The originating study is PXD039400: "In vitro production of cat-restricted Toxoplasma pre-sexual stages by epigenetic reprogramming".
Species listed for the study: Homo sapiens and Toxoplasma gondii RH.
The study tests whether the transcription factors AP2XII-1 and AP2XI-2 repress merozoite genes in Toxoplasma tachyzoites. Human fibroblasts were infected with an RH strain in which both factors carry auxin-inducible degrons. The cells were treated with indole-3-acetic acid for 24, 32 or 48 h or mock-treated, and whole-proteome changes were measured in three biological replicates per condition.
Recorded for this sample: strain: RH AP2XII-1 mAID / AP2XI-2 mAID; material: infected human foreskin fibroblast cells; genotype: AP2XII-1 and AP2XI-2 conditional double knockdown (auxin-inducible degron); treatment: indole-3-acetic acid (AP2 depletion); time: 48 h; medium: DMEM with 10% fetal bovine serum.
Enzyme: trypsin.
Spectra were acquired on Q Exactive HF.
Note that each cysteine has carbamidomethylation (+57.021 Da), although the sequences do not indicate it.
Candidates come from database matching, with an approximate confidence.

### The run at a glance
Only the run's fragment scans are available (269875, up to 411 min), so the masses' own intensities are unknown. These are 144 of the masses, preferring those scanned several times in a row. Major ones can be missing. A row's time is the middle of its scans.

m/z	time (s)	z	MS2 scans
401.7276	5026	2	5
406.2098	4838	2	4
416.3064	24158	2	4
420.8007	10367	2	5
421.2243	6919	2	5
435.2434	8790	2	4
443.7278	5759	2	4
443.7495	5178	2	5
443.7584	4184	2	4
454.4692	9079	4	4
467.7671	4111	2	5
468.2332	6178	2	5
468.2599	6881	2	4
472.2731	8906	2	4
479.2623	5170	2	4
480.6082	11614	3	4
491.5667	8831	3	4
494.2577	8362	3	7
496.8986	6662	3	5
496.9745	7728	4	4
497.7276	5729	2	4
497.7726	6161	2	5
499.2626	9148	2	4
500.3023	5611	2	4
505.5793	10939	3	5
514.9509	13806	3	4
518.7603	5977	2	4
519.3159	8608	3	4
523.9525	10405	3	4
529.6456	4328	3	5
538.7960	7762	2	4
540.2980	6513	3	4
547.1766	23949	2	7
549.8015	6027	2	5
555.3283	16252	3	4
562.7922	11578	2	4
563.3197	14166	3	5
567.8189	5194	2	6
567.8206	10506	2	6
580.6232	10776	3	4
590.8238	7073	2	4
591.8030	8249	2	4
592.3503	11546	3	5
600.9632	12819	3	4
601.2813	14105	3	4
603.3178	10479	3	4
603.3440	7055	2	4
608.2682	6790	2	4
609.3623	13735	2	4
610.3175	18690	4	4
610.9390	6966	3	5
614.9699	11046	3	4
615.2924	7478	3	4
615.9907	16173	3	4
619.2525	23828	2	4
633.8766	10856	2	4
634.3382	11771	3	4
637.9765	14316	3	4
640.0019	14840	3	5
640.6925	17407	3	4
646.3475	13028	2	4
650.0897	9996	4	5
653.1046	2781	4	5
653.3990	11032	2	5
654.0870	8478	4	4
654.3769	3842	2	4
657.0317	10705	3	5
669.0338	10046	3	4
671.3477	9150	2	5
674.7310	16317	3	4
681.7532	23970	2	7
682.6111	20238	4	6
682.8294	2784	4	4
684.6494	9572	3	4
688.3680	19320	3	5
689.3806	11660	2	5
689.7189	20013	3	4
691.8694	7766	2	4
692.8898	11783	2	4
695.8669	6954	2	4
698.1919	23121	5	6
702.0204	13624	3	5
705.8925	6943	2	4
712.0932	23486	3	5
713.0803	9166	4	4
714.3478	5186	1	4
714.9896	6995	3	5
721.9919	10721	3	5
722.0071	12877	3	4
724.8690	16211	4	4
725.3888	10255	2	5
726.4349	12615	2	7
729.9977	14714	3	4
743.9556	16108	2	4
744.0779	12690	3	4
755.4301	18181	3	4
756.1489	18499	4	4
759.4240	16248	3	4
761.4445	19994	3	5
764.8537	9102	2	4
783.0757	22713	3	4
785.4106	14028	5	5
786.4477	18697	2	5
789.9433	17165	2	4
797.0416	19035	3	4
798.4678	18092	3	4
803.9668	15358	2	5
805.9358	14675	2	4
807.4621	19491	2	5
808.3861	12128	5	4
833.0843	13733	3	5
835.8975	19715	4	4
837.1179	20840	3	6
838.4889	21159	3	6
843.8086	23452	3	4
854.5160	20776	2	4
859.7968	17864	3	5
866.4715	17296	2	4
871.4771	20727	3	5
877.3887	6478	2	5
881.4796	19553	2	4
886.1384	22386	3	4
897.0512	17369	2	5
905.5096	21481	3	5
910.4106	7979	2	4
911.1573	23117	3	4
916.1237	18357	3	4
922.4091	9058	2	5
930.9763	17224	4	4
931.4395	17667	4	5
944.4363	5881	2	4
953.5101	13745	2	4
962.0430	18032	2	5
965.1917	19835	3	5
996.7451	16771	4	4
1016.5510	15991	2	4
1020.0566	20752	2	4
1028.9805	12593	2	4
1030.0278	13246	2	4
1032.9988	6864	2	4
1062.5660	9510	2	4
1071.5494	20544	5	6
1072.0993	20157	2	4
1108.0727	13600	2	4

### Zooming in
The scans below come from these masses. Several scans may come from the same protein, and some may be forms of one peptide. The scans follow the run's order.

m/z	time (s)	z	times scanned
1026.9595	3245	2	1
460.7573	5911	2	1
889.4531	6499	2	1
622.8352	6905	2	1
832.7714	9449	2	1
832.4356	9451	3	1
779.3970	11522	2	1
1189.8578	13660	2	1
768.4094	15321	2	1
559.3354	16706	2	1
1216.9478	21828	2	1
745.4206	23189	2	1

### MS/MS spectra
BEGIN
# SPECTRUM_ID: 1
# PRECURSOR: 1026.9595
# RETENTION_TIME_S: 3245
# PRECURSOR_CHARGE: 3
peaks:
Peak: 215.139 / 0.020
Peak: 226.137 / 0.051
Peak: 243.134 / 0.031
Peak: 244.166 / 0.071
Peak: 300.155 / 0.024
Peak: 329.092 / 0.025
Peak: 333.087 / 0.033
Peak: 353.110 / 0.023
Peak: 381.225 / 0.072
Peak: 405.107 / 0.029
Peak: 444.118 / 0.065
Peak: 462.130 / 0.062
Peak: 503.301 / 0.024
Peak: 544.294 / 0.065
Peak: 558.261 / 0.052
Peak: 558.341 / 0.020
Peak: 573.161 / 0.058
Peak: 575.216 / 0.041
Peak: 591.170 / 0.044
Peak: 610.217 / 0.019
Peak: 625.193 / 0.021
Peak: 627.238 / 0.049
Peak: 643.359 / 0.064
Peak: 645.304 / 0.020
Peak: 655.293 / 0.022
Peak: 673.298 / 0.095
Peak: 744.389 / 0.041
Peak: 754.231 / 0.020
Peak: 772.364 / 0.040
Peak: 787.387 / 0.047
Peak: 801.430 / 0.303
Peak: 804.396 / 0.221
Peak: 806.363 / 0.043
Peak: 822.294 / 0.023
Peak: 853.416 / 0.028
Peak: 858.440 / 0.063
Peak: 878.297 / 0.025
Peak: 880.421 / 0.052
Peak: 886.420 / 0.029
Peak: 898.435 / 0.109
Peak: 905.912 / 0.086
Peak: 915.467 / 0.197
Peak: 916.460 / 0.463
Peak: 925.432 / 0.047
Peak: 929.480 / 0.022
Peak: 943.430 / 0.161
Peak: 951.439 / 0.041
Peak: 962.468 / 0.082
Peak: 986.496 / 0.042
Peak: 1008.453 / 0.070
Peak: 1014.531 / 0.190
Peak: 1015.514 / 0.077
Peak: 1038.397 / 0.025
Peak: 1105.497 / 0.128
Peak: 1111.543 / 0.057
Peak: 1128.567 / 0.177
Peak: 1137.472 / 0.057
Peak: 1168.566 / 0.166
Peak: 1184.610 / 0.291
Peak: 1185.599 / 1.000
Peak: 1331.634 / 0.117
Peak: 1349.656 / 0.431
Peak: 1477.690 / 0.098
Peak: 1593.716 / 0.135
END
Peptide matches: not identified
Several fragments fit a peptide of similar m/z: IEGCDEYGNVNGTVYHPK, 2+, precursor 1026.46. Ions: b2 243.13, y2 244.17, b3 300.16, y3 381.23, b5 575.22, y5 643.36, y7 801.43, y8 915.47, y9 1014.53, y11 1185.60

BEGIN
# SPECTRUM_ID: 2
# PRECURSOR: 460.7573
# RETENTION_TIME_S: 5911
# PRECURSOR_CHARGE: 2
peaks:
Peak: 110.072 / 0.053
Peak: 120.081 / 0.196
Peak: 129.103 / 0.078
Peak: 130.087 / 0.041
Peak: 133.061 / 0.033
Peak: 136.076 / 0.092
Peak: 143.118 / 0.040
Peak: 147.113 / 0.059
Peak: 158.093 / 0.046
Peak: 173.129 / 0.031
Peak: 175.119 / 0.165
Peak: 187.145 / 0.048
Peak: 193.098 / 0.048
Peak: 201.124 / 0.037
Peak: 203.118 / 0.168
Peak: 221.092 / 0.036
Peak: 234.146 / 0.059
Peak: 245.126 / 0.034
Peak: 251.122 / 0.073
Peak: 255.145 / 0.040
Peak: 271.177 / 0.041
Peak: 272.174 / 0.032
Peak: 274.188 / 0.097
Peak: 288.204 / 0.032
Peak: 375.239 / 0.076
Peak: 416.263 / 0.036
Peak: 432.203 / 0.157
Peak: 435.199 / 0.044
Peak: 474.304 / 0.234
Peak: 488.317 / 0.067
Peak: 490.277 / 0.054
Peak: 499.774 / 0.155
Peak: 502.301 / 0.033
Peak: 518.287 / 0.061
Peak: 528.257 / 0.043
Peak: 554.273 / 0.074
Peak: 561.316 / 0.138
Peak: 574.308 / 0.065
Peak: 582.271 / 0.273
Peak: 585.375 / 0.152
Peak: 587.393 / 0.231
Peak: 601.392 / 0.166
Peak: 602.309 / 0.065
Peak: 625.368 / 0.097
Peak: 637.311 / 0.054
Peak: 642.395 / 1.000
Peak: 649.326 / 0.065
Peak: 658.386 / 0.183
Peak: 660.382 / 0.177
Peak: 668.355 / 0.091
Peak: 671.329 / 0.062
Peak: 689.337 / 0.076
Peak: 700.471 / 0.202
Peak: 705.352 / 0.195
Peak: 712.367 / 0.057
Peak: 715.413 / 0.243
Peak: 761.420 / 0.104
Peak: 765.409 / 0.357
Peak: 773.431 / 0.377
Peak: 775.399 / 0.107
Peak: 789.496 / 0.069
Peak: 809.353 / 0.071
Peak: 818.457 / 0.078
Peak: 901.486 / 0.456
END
Peptide matches:
#1 FMGPLLSR | 0.99
Source protein: FAD-depdendent monooxygenase, putative (BN1205_087180, A0A0F7UW91, Toxoplasma gondii)
Peaks accounted for:
120.08: F immonium
158.09: y1-NH3
175.12: y1
245.13: y2-NH3
251.12: a2
375.24: y3
488.32: y4
528.26: b5-H2O
585.38: y5
625.37: y6-NH3
642.40: y6
773.43: y7

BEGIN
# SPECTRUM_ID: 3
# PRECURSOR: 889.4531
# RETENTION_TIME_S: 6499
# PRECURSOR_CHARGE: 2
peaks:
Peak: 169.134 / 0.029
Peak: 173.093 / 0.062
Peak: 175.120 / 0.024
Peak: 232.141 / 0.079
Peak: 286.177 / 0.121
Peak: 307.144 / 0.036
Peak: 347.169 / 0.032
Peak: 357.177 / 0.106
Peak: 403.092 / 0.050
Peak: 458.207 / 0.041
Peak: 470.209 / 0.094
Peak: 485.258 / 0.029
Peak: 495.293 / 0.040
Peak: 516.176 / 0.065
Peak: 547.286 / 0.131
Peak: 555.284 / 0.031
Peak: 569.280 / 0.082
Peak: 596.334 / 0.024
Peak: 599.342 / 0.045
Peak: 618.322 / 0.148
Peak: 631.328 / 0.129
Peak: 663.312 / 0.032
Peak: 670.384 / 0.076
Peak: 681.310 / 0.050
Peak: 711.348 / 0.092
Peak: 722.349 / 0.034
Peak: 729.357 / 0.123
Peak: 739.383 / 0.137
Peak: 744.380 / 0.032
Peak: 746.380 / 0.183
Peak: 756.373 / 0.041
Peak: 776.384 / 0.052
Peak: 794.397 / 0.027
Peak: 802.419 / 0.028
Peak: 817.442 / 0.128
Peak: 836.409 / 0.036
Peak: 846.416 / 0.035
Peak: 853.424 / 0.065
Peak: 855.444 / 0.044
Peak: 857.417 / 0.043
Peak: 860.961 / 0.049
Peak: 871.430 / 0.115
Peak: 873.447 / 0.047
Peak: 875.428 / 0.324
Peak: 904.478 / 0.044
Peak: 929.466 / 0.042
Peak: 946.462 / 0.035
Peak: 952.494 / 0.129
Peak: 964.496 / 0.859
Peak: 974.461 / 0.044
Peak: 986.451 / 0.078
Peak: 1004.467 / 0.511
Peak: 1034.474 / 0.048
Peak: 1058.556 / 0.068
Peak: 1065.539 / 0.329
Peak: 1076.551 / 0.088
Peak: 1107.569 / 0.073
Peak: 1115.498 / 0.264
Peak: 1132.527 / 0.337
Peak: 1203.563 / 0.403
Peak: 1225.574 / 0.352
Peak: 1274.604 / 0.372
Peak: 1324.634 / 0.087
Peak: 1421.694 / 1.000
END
Peptide matches:
#1 TALAPVCTPQGLVYCK | 0.99
Source protein: Nitric oxide synthase-interacting protein (BN1205_029100, A0A125YVF0, Toxoplasma gondii)
Peaks accounted for:
173.09: b2
286.18: b3
307.14: y2
458.21: int PVCT
470.21: y3
495.29: int PQGLV
569.28: y4
711.35: y12^2
722.35: y6-NH3
739.38: y6
964.50: y8
1065.54: y9
1225.57: y10
1324.63: y11
1421.69: y12
Looks chimeric with: KVEELAFSTANAEAAQEEQASIDGR, 3+, precursor 888.77. Ions: y1 175.12, y2 232.14, y3 347.17, y5 547.29, b5 599.34, y6 618.32, y7 746.38, b7 817.44, y8 875.43, b8 904.48, y9 1004.47, y10 1132.53, y11 1203.56, y12 1274.60

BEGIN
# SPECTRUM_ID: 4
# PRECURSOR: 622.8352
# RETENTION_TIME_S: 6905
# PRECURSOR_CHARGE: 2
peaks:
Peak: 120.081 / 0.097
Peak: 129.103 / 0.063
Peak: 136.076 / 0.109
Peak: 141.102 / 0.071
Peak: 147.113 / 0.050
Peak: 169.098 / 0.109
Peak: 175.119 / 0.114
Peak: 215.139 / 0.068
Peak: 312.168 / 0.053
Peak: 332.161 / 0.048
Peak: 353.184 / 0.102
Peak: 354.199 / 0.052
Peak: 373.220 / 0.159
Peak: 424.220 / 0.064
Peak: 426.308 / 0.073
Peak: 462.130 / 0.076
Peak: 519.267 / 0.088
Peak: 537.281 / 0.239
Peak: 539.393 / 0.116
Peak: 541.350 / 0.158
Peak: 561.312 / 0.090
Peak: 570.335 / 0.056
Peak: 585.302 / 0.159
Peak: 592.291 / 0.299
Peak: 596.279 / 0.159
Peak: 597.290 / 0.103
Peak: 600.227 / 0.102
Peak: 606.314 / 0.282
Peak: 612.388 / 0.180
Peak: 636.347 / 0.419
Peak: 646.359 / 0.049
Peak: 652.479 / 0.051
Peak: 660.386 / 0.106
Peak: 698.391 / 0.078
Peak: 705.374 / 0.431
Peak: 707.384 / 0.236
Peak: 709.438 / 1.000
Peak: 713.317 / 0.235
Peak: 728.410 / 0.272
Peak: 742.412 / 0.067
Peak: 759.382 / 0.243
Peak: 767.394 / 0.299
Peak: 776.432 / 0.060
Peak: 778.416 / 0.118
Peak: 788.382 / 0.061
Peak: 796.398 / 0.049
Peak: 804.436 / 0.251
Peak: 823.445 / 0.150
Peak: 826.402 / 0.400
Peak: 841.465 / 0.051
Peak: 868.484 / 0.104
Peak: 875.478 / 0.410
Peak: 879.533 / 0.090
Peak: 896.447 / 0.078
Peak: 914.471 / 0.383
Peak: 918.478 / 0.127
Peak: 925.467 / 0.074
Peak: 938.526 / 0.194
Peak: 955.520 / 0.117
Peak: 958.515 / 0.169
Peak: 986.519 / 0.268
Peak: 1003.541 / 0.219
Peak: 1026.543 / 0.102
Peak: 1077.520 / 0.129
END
Peptide matches:
#1 FAASGLLPDPTR | 0.85
Source protein: Uncharacterized protein (BN1205_024880, B6KJF8, Toxoplasma gondii)
Peaks accounted for:
120.08: F immonium
175.12: y1
373.22: y3
585.30: y5
698.39: y6
868.48: y8
955.52: y9
1026.54: y10

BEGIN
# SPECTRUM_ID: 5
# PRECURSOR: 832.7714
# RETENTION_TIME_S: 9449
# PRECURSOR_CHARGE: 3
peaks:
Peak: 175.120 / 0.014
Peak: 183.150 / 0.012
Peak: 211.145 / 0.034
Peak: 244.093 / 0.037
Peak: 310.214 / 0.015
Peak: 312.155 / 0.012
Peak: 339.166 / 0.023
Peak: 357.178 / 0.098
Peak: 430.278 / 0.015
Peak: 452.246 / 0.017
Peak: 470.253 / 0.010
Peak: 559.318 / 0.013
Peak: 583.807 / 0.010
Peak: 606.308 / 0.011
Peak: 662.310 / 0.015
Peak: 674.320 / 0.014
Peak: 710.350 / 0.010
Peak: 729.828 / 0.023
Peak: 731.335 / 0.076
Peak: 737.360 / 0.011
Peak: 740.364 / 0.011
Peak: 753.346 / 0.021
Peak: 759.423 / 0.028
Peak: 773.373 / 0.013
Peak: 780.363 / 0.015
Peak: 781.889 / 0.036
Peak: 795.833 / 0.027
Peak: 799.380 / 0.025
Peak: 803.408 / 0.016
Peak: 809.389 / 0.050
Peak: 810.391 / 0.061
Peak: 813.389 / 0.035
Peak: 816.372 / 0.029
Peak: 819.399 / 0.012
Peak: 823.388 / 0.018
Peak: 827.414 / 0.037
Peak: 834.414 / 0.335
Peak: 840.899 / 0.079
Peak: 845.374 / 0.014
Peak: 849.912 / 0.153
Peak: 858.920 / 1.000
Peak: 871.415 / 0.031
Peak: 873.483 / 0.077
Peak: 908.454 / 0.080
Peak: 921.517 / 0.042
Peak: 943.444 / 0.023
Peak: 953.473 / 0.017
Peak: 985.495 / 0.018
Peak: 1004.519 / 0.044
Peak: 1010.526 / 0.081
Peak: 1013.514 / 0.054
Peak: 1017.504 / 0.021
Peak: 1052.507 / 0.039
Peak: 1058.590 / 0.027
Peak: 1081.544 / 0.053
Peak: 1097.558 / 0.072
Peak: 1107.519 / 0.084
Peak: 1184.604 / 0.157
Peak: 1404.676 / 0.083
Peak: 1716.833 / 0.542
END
Peptide matches:
#1 QDIIPLVPGGTGYSSHNTVEGVVR selected as M+1 | 0.99
Source protein: Nitric oxide synthase-interacting protein (BN1205_029100, A0A125YVF0, Toxoplasma gondii)
Peaks accounted for:
175.12: y1
183.15: int IP-CO
211.15: int IP
244.09: b2
310.21: int PLV
339.17: b3-H2O
357.18: b3
430.28: y4
452.25: b4-H2O
470.25: b4
559.32: y5
583.81: y11-H2O^2
759.42: y7
773.37: y15-NH3^2
781.89: y15^2
803.41: b16-NH3^2
810.39: y16^2
849.91: y17-H2O^2
858.92: y17^2
873.48: y8
908.45: y18^2
1004.52: y20-H2O^2
1010.53: y9
1013.51: y20^2
1097.56: y10
1184.60: y11
1404.68: y13
1716.83: y17

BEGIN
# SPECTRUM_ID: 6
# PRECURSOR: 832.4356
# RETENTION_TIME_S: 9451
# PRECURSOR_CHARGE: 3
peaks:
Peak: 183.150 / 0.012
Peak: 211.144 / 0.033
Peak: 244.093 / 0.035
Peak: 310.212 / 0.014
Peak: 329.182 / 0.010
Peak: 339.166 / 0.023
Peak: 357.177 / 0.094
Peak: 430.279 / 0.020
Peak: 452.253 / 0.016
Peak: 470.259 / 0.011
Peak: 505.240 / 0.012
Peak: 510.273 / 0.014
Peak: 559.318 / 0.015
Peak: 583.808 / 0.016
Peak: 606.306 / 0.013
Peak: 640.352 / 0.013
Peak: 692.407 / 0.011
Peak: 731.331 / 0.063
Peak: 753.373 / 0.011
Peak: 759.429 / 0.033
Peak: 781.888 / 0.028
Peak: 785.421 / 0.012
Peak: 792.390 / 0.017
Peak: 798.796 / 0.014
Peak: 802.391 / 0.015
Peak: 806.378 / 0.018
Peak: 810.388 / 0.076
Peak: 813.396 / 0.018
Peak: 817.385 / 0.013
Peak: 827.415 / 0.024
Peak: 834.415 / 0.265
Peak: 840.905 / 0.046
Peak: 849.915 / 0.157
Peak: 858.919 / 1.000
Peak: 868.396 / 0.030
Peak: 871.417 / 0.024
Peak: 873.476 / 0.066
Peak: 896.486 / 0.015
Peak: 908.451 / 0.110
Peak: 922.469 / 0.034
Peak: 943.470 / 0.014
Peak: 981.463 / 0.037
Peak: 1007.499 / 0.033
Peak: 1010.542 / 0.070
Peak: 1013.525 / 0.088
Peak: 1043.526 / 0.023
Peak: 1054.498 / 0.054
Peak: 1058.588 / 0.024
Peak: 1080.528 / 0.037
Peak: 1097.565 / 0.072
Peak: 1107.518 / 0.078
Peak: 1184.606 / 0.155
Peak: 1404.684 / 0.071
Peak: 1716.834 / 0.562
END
Peptide matches:
#1 QDIIPLVPGGTGYSSHNTVEGVVR | 0.99
Source protein: Nitric oxide synthase-interacting protein (BN1205_029100, A0A125YVF0, Toxoplasma gondii)
Peaks accounted for:
183.15: int IP-CO
211.14: int IP
244.09: b2
310.21: int PLV
329.18: a3
339.17: b3-H2O
357.18: b3
430.28: y4
452.25: b4-H2O
470.26: b4
559.32: y5
583.81: y11-H2O^2
753.37: y14^2
759.43: y7
781.89: y15^2
810.39: y16^2
849.92: y17-H2O^2
858.92: y17^2
873.48: y8
908.45: y18^2
1010.54: y9
1013.53: y20^2
1080.53: y10-NH3
1097.57: y10
1184.61: y11
1404.68: y13
1716.83: y17

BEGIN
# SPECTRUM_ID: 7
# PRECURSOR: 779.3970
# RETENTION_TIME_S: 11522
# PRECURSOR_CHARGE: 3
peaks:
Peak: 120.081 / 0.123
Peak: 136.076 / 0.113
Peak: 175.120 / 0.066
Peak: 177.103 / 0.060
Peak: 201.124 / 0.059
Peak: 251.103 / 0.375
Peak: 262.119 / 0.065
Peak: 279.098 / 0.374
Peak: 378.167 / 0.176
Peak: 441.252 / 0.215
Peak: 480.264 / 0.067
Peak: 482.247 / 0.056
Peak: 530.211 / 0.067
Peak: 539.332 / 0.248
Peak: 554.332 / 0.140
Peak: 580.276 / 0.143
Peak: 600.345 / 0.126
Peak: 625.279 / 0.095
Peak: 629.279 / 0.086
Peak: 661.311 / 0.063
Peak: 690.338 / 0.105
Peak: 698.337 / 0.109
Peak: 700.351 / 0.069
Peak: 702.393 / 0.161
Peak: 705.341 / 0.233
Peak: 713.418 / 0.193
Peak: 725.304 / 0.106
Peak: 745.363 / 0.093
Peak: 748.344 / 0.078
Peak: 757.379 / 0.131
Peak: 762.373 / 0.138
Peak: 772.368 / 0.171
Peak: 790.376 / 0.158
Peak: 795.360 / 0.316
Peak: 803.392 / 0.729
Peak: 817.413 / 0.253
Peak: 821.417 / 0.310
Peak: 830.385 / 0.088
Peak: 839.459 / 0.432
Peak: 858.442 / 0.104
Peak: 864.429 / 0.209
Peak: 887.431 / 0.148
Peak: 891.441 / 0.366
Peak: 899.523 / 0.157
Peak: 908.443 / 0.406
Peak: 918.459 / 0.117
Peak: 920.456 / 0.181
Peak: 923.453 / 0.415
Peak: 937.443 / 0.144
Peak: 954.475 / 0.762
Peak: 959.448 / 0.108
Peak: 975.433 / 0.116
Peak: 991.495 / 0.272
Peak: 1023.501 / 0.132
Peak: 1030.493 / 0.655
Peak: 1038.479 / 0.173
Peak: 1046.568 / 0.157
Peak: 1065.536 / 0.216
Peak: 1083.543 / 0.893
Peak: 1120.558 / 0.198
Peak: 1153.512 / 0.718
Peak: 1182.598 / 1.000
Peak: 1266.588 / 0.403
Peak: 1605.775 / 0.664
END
Peptide matches:
#1 QLVYLNPELLDDKETEFNR | 0.90
Source protein: Nitric oxide synthase-interacting protein (BN1205_029100, A0A125YVF0, Toxoplasma gondii)
Peaks accounted for:
120.08: F immonium
136.08: Y immonium
175.12: y1
600.35: b5-NH3
625.28: y10-NH3^2
690.34: y11^2
795.36: y6
803.39: y13^2
908.44: y15-NH3^2
923.45: y7
1038.48: y8
1153.51: y9
1266.59: y10
1605.78: y13
Looks chimeric with: DYVVEDGDIIFFK, 2+, precursor 780.39. Ions: b2 279.10, b3 378.17, y4 554.33, y7 839.46, y10 1182.60

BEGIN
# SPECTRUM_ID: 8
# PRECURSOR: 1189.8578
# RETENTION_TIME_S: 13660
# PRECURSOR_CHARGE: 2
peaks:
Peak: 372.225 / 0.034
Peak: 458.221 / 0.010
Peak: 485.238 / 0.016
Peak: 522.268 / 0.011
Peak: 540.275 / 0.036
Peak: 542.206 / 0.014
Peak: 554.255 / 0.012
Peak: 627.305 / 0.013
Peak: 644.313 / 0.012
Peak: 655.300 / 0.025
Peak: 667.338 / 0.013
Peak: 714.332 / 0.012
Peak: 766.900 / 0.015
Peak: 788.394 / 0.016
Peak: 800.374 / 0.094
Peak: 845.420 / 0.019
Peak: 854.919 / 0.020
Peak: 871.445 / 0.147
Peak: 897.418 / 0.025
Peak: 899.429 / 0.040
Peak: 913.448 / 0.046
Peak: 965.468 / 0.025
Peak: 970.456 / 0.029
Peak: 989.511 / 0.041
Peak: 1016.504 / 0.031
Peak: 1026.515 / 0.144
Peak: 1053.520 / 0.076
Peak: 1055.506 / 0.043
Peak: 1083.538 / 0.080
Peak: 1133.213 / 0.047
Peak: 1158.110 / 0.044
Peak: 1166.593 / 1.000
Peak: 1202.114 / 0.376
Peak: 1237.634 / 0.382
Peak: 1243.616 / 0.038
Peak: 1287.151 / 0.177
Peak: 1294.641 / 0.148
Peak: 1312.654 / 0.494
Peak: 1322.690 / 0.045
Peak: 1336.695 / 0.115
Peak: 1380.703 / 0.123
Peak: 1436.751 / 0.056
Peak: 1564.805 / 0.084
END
Peptide matches: no peptide assigned

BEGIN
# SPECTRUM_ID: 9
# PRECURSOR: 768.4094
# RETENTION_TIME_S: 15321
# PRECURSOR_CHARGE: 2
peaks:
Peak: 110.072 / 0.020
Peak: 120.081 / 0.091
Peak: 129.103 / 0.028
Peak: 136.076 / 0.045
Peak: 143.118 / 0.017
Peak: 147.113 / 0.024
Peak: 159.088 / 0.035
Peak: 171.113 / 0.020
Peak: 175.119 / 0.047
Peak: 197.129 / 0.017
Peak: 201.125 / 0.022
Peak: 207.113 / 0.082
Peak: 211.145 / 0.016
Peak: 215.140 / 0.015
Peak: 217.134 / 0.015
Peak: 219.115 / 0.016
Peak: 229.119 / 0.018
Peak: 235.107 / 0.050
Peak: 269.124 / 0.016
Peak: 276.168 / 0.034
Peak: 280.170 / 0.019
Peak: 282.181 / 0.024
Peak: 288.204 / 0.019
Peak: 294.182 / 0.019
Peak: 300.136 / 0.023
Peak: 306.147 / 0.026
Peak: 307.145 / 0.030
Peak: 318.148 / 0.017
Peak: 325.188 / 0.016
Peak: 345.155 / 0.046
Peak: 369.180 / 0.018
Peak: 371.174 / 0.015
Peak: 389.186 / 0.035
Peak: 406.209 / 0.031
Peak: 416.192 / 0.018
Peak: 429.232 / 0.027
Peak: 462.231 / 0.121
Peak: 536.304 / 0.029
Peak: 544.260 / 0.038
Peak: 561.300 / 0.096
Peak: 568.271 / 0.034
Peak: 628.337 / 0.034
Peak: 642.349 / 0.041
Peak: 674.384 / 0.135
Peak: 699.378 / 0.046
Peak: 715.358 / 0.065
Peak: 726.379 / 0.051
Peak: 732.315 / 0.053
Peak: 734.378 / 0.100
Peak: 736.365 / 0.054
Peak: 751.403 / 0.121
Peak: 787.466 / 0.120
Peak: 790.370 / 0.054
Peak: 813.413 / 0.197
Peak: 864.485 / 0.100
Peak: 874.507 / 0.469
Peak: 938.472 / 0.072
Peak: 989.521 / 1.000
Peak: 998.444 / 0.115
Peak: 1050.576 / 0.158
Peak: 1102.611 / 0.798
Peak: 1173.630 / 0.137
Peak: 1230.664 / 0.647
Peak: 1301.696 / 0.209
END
Peptide matches:
#1 SFAGALDSLLVGETR | 0.99
Source protein: Uncharacterized protein (BN1205_024880, B6KJF8, Toxoplasma gondii)
Peaks accounted for:
120.08: F immonium
175.12: y1
201.13: int SL
207.11: a2
219.12: int FA
229.12: int LD
235.11: b2
276.17: y2
306.15: b3
345.16: b4-H2O
416.19: b5-H2O
429.23: y8-NH3^2
462.23: y4
561.30: y5
642.35: y13-H2O^2
674.38: y6
787.47: y7
874.51: y8
989.52: y9
1102.61: y10
1173.63: y11
1230.66: y12
1301.70: y13

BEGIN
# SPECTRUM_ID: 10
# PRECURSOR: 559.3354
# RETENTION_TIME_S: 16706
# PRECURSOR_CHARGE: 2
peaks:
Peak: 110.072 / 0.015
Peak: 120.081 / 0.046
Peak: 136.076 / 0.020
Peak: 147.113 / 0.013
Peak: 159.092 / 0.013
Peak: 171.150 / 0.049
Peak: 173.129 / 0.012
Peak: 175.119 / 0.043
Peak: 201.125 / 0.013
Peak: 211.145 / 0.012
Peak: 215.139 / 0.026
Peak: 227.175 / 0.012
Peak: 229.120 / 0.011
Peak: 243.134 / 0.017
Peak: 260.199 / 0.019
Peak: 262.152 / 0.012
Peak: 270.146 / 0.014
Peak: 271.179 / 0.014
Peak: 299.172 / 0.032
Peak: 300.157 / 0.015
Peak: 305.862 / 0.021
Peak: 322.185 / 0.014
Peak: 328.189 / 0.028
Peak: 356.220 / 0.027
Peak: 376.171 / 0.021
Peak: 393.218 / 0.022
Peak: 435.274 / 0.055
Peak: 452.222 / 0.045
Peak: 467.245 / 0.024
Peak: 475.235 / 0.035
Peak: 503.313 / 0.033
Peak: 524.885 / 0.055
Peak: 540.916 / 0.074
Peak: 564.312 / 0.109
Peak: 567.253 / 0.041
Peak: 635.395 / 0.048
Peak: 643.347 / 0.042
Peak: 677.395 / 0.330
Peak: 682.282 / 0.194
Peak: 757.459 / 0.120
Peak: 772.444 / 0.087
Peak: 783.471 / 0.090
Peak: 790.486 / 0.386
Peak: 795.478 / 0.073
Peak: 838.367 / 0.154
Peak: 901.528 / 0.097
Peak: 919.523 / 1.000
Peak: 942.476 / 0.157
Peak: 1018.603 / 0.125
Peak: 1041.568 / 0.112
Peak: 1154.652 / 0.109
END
Peptide matches:
#1 VVELLELFR | 0.99
Source protein: RNA-binding protein, putative (BN1205_049320, A0A0F7UV73, Toxoplasma gondii)
Peaks accounted for:
120.08: F immonium
171.15: a2
175.12: y1
201.13: int VE-CO
215.14: int EL-CO
227.18: int LL
229.12: int VE
243.13: int EL
322.19: y2
328.19: b3
356.22: int ELL
435.27: y3
564.31: y4
677.40: y5
790.49: y6
901.53: y7-H2O
919.52: y7
1018.60: y8

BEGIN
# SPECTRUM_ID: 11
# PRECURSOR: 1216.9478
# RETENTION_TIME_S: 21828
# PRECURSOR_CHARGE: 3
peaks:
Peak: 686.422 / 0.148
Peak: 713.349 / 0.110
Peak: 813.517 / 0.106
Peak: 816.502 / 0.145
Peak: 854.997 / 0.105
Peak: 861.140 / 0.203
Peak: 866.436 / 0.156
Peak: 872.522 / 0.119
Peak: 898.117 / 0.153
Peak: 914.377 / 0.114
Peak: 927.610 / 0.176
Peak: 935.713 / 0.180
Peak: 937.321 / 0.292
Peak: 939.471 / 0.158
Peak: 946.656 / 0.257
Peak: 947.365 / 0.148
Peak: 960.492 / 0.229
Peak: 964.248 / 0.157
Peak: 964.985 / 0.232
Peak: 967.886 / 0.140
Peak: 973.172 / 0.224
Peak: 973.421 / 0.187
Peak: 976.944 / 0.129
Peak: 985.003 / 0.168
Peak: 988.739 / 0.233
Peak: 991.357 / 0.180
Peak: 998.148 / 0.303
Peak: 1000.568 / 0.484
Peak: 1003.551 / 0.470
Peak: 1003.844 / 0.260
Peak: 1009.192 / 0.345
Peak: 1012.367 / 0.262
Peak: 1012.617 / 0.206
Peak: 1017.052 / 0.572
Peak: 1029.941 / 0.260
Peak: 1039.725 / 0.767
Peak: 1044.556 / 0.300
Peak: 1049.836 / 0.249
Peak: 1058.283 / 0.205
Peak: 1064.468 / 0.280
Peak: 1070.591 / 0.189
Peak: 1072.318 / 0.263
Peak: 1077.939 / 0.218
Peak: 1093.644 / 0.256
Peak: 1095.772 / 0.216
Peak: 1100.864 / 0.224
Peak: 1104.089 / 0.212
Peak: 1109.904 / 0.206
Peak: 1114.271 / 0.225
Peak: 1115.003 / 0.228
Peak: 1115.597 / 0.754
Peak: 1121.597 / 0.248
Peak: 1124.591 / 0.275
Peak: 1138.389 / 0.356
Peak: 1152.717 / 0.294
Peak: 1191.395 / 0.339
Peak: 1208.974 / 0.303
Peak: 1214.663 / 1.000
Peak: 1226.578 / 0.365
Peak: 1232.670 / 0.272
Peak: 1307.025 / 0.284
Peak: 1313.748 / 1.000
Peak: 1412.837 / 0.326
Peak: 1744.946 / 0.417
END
Peptide matches:
#1 HPFSPFPGGSSLSSSSTPFPYAVVVDQSVVEAVLR selected as M+1 | 0.60
Source protein: FAD-depdendent monooxygenase, putative (BN1205_087180, A0A0F7UW91, Toxoplasma gondii), if the peptide is right
Peaks accounted for:
686.42: y6
713.35: b6
872.52: y8
1000.57: y9
1115.60: y10
1214.66: y11
1313.75: y12
1412.84: y13

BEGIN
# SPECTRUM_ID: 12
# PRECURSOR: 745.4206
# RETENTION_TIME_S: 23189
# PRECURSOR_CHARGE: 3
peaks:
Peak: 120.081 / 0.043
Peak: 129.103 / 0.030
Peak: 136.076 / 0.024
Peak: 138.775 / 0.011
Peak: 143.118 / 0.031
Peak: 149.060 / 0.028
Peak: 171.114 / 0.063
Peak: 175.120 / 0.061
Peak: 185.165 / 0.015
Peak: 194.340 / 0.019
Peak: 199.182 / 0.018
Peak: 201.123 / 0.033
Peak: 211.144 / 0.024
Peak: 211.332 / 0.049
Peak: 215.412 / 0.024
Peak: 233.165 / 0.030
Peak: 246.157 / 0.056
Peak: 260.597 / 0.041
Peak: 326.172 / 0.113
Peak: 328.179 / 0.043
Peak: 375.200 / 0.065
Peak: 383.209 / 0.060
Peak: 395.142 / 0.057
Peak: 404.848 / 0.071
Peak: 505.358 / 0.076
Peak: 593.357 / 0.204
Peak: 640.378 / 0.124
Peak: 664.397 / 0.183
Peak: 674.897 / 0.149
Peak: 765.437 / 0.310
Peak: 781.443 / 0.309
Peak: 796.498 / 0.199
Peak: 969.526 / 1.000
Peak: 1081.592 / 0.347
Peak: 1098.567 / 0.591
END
Peptide matches:
#1 AVAPLDTALGLLEGFTAPLHAR selected as M+1 | 0.90
Source protein: Uncharacterized protein (BN1205_024880, B6KJF8, Toxoplasma gondii)
Peaks accounted for:
120.08: F immonium
143.12: a2
171.11: b2
175.12: y1
211.14: int PL
246.16: y2
326.17: int PLD
383.21: y3
593.36: y5
664.40: y6
765.44: y7
969.53: y9
1081.59: y21^2
1098.57: y10

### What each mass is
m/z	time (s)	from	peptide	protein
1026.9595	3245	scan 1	unknown	-
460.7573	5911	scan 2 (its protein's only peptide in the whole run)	FMGPLLSR	FAD-depdendent monooxygenase, putative (A0A0F7UW91) (rests on one peptide)
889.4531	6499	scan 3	TALAPVCTPQGLVYCK	Nitric oxide synthase-interacting protein (A0A125YVF0)
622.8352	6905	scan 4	FAASGLLPDPTR	Uncharacterized protein (B6KJF8)
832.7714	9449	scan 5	QDIIPLVPGGTGYSSHNTVEGVVR selected as M+1	Nitric oxide synthase-interacting protein (A0A125YVF0)
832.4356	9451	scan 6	QDIIPLVPGGTGYSSHNTVEGVVR	Nitric oxide synthase-interacting protein (A0A125YVF0)
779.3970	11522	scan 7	QLVYLNPELLDDKETEFNR	Nitric oxide synthase-interacting protein (A0A125YVF0)
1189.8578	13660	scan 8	unknown	-
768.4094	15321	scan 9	SFAGALDSLLVGETR	Uncharacterized protein (B6KJF8)
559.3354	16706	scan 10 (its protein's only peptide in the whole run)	VVELLELFR	RNA-binding protein, putative (A0A0F7UV73) (rests on one peptide)
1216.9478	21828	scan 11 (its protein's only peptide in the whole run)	HPFSPFPGGSSLSSSSTPFPYAVVVDQSVVEAVLR selected as M+1 (uncertain)	FAD-depdendent monooxygenase, putative (A0A0F7UW91), if the peptide is right (rests on one peptide)
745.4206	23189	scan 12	AVAPLDTALGLLEGFTAPLHAR selected as M+1	Uncharacterized protein (B6KJF8)

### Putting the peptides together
- Scans 3, 5, 6 and 7: 3 peptides of Nitric oxide synthase-interacting protein (BN1205_029100, A0A125YVF0, Toxoplasma gondii). These scans cover residues 50-65, 193-211 and 261-284 of its 289 residues.
- Scans 4, 9 and 12: 3 peptides of Uncharacterized protein (BN1205_024880, B6KJF8, Toxoplasma gondii). These scans cover residues 370-384, 509-520 and 1703-1724 of its 1963 residues.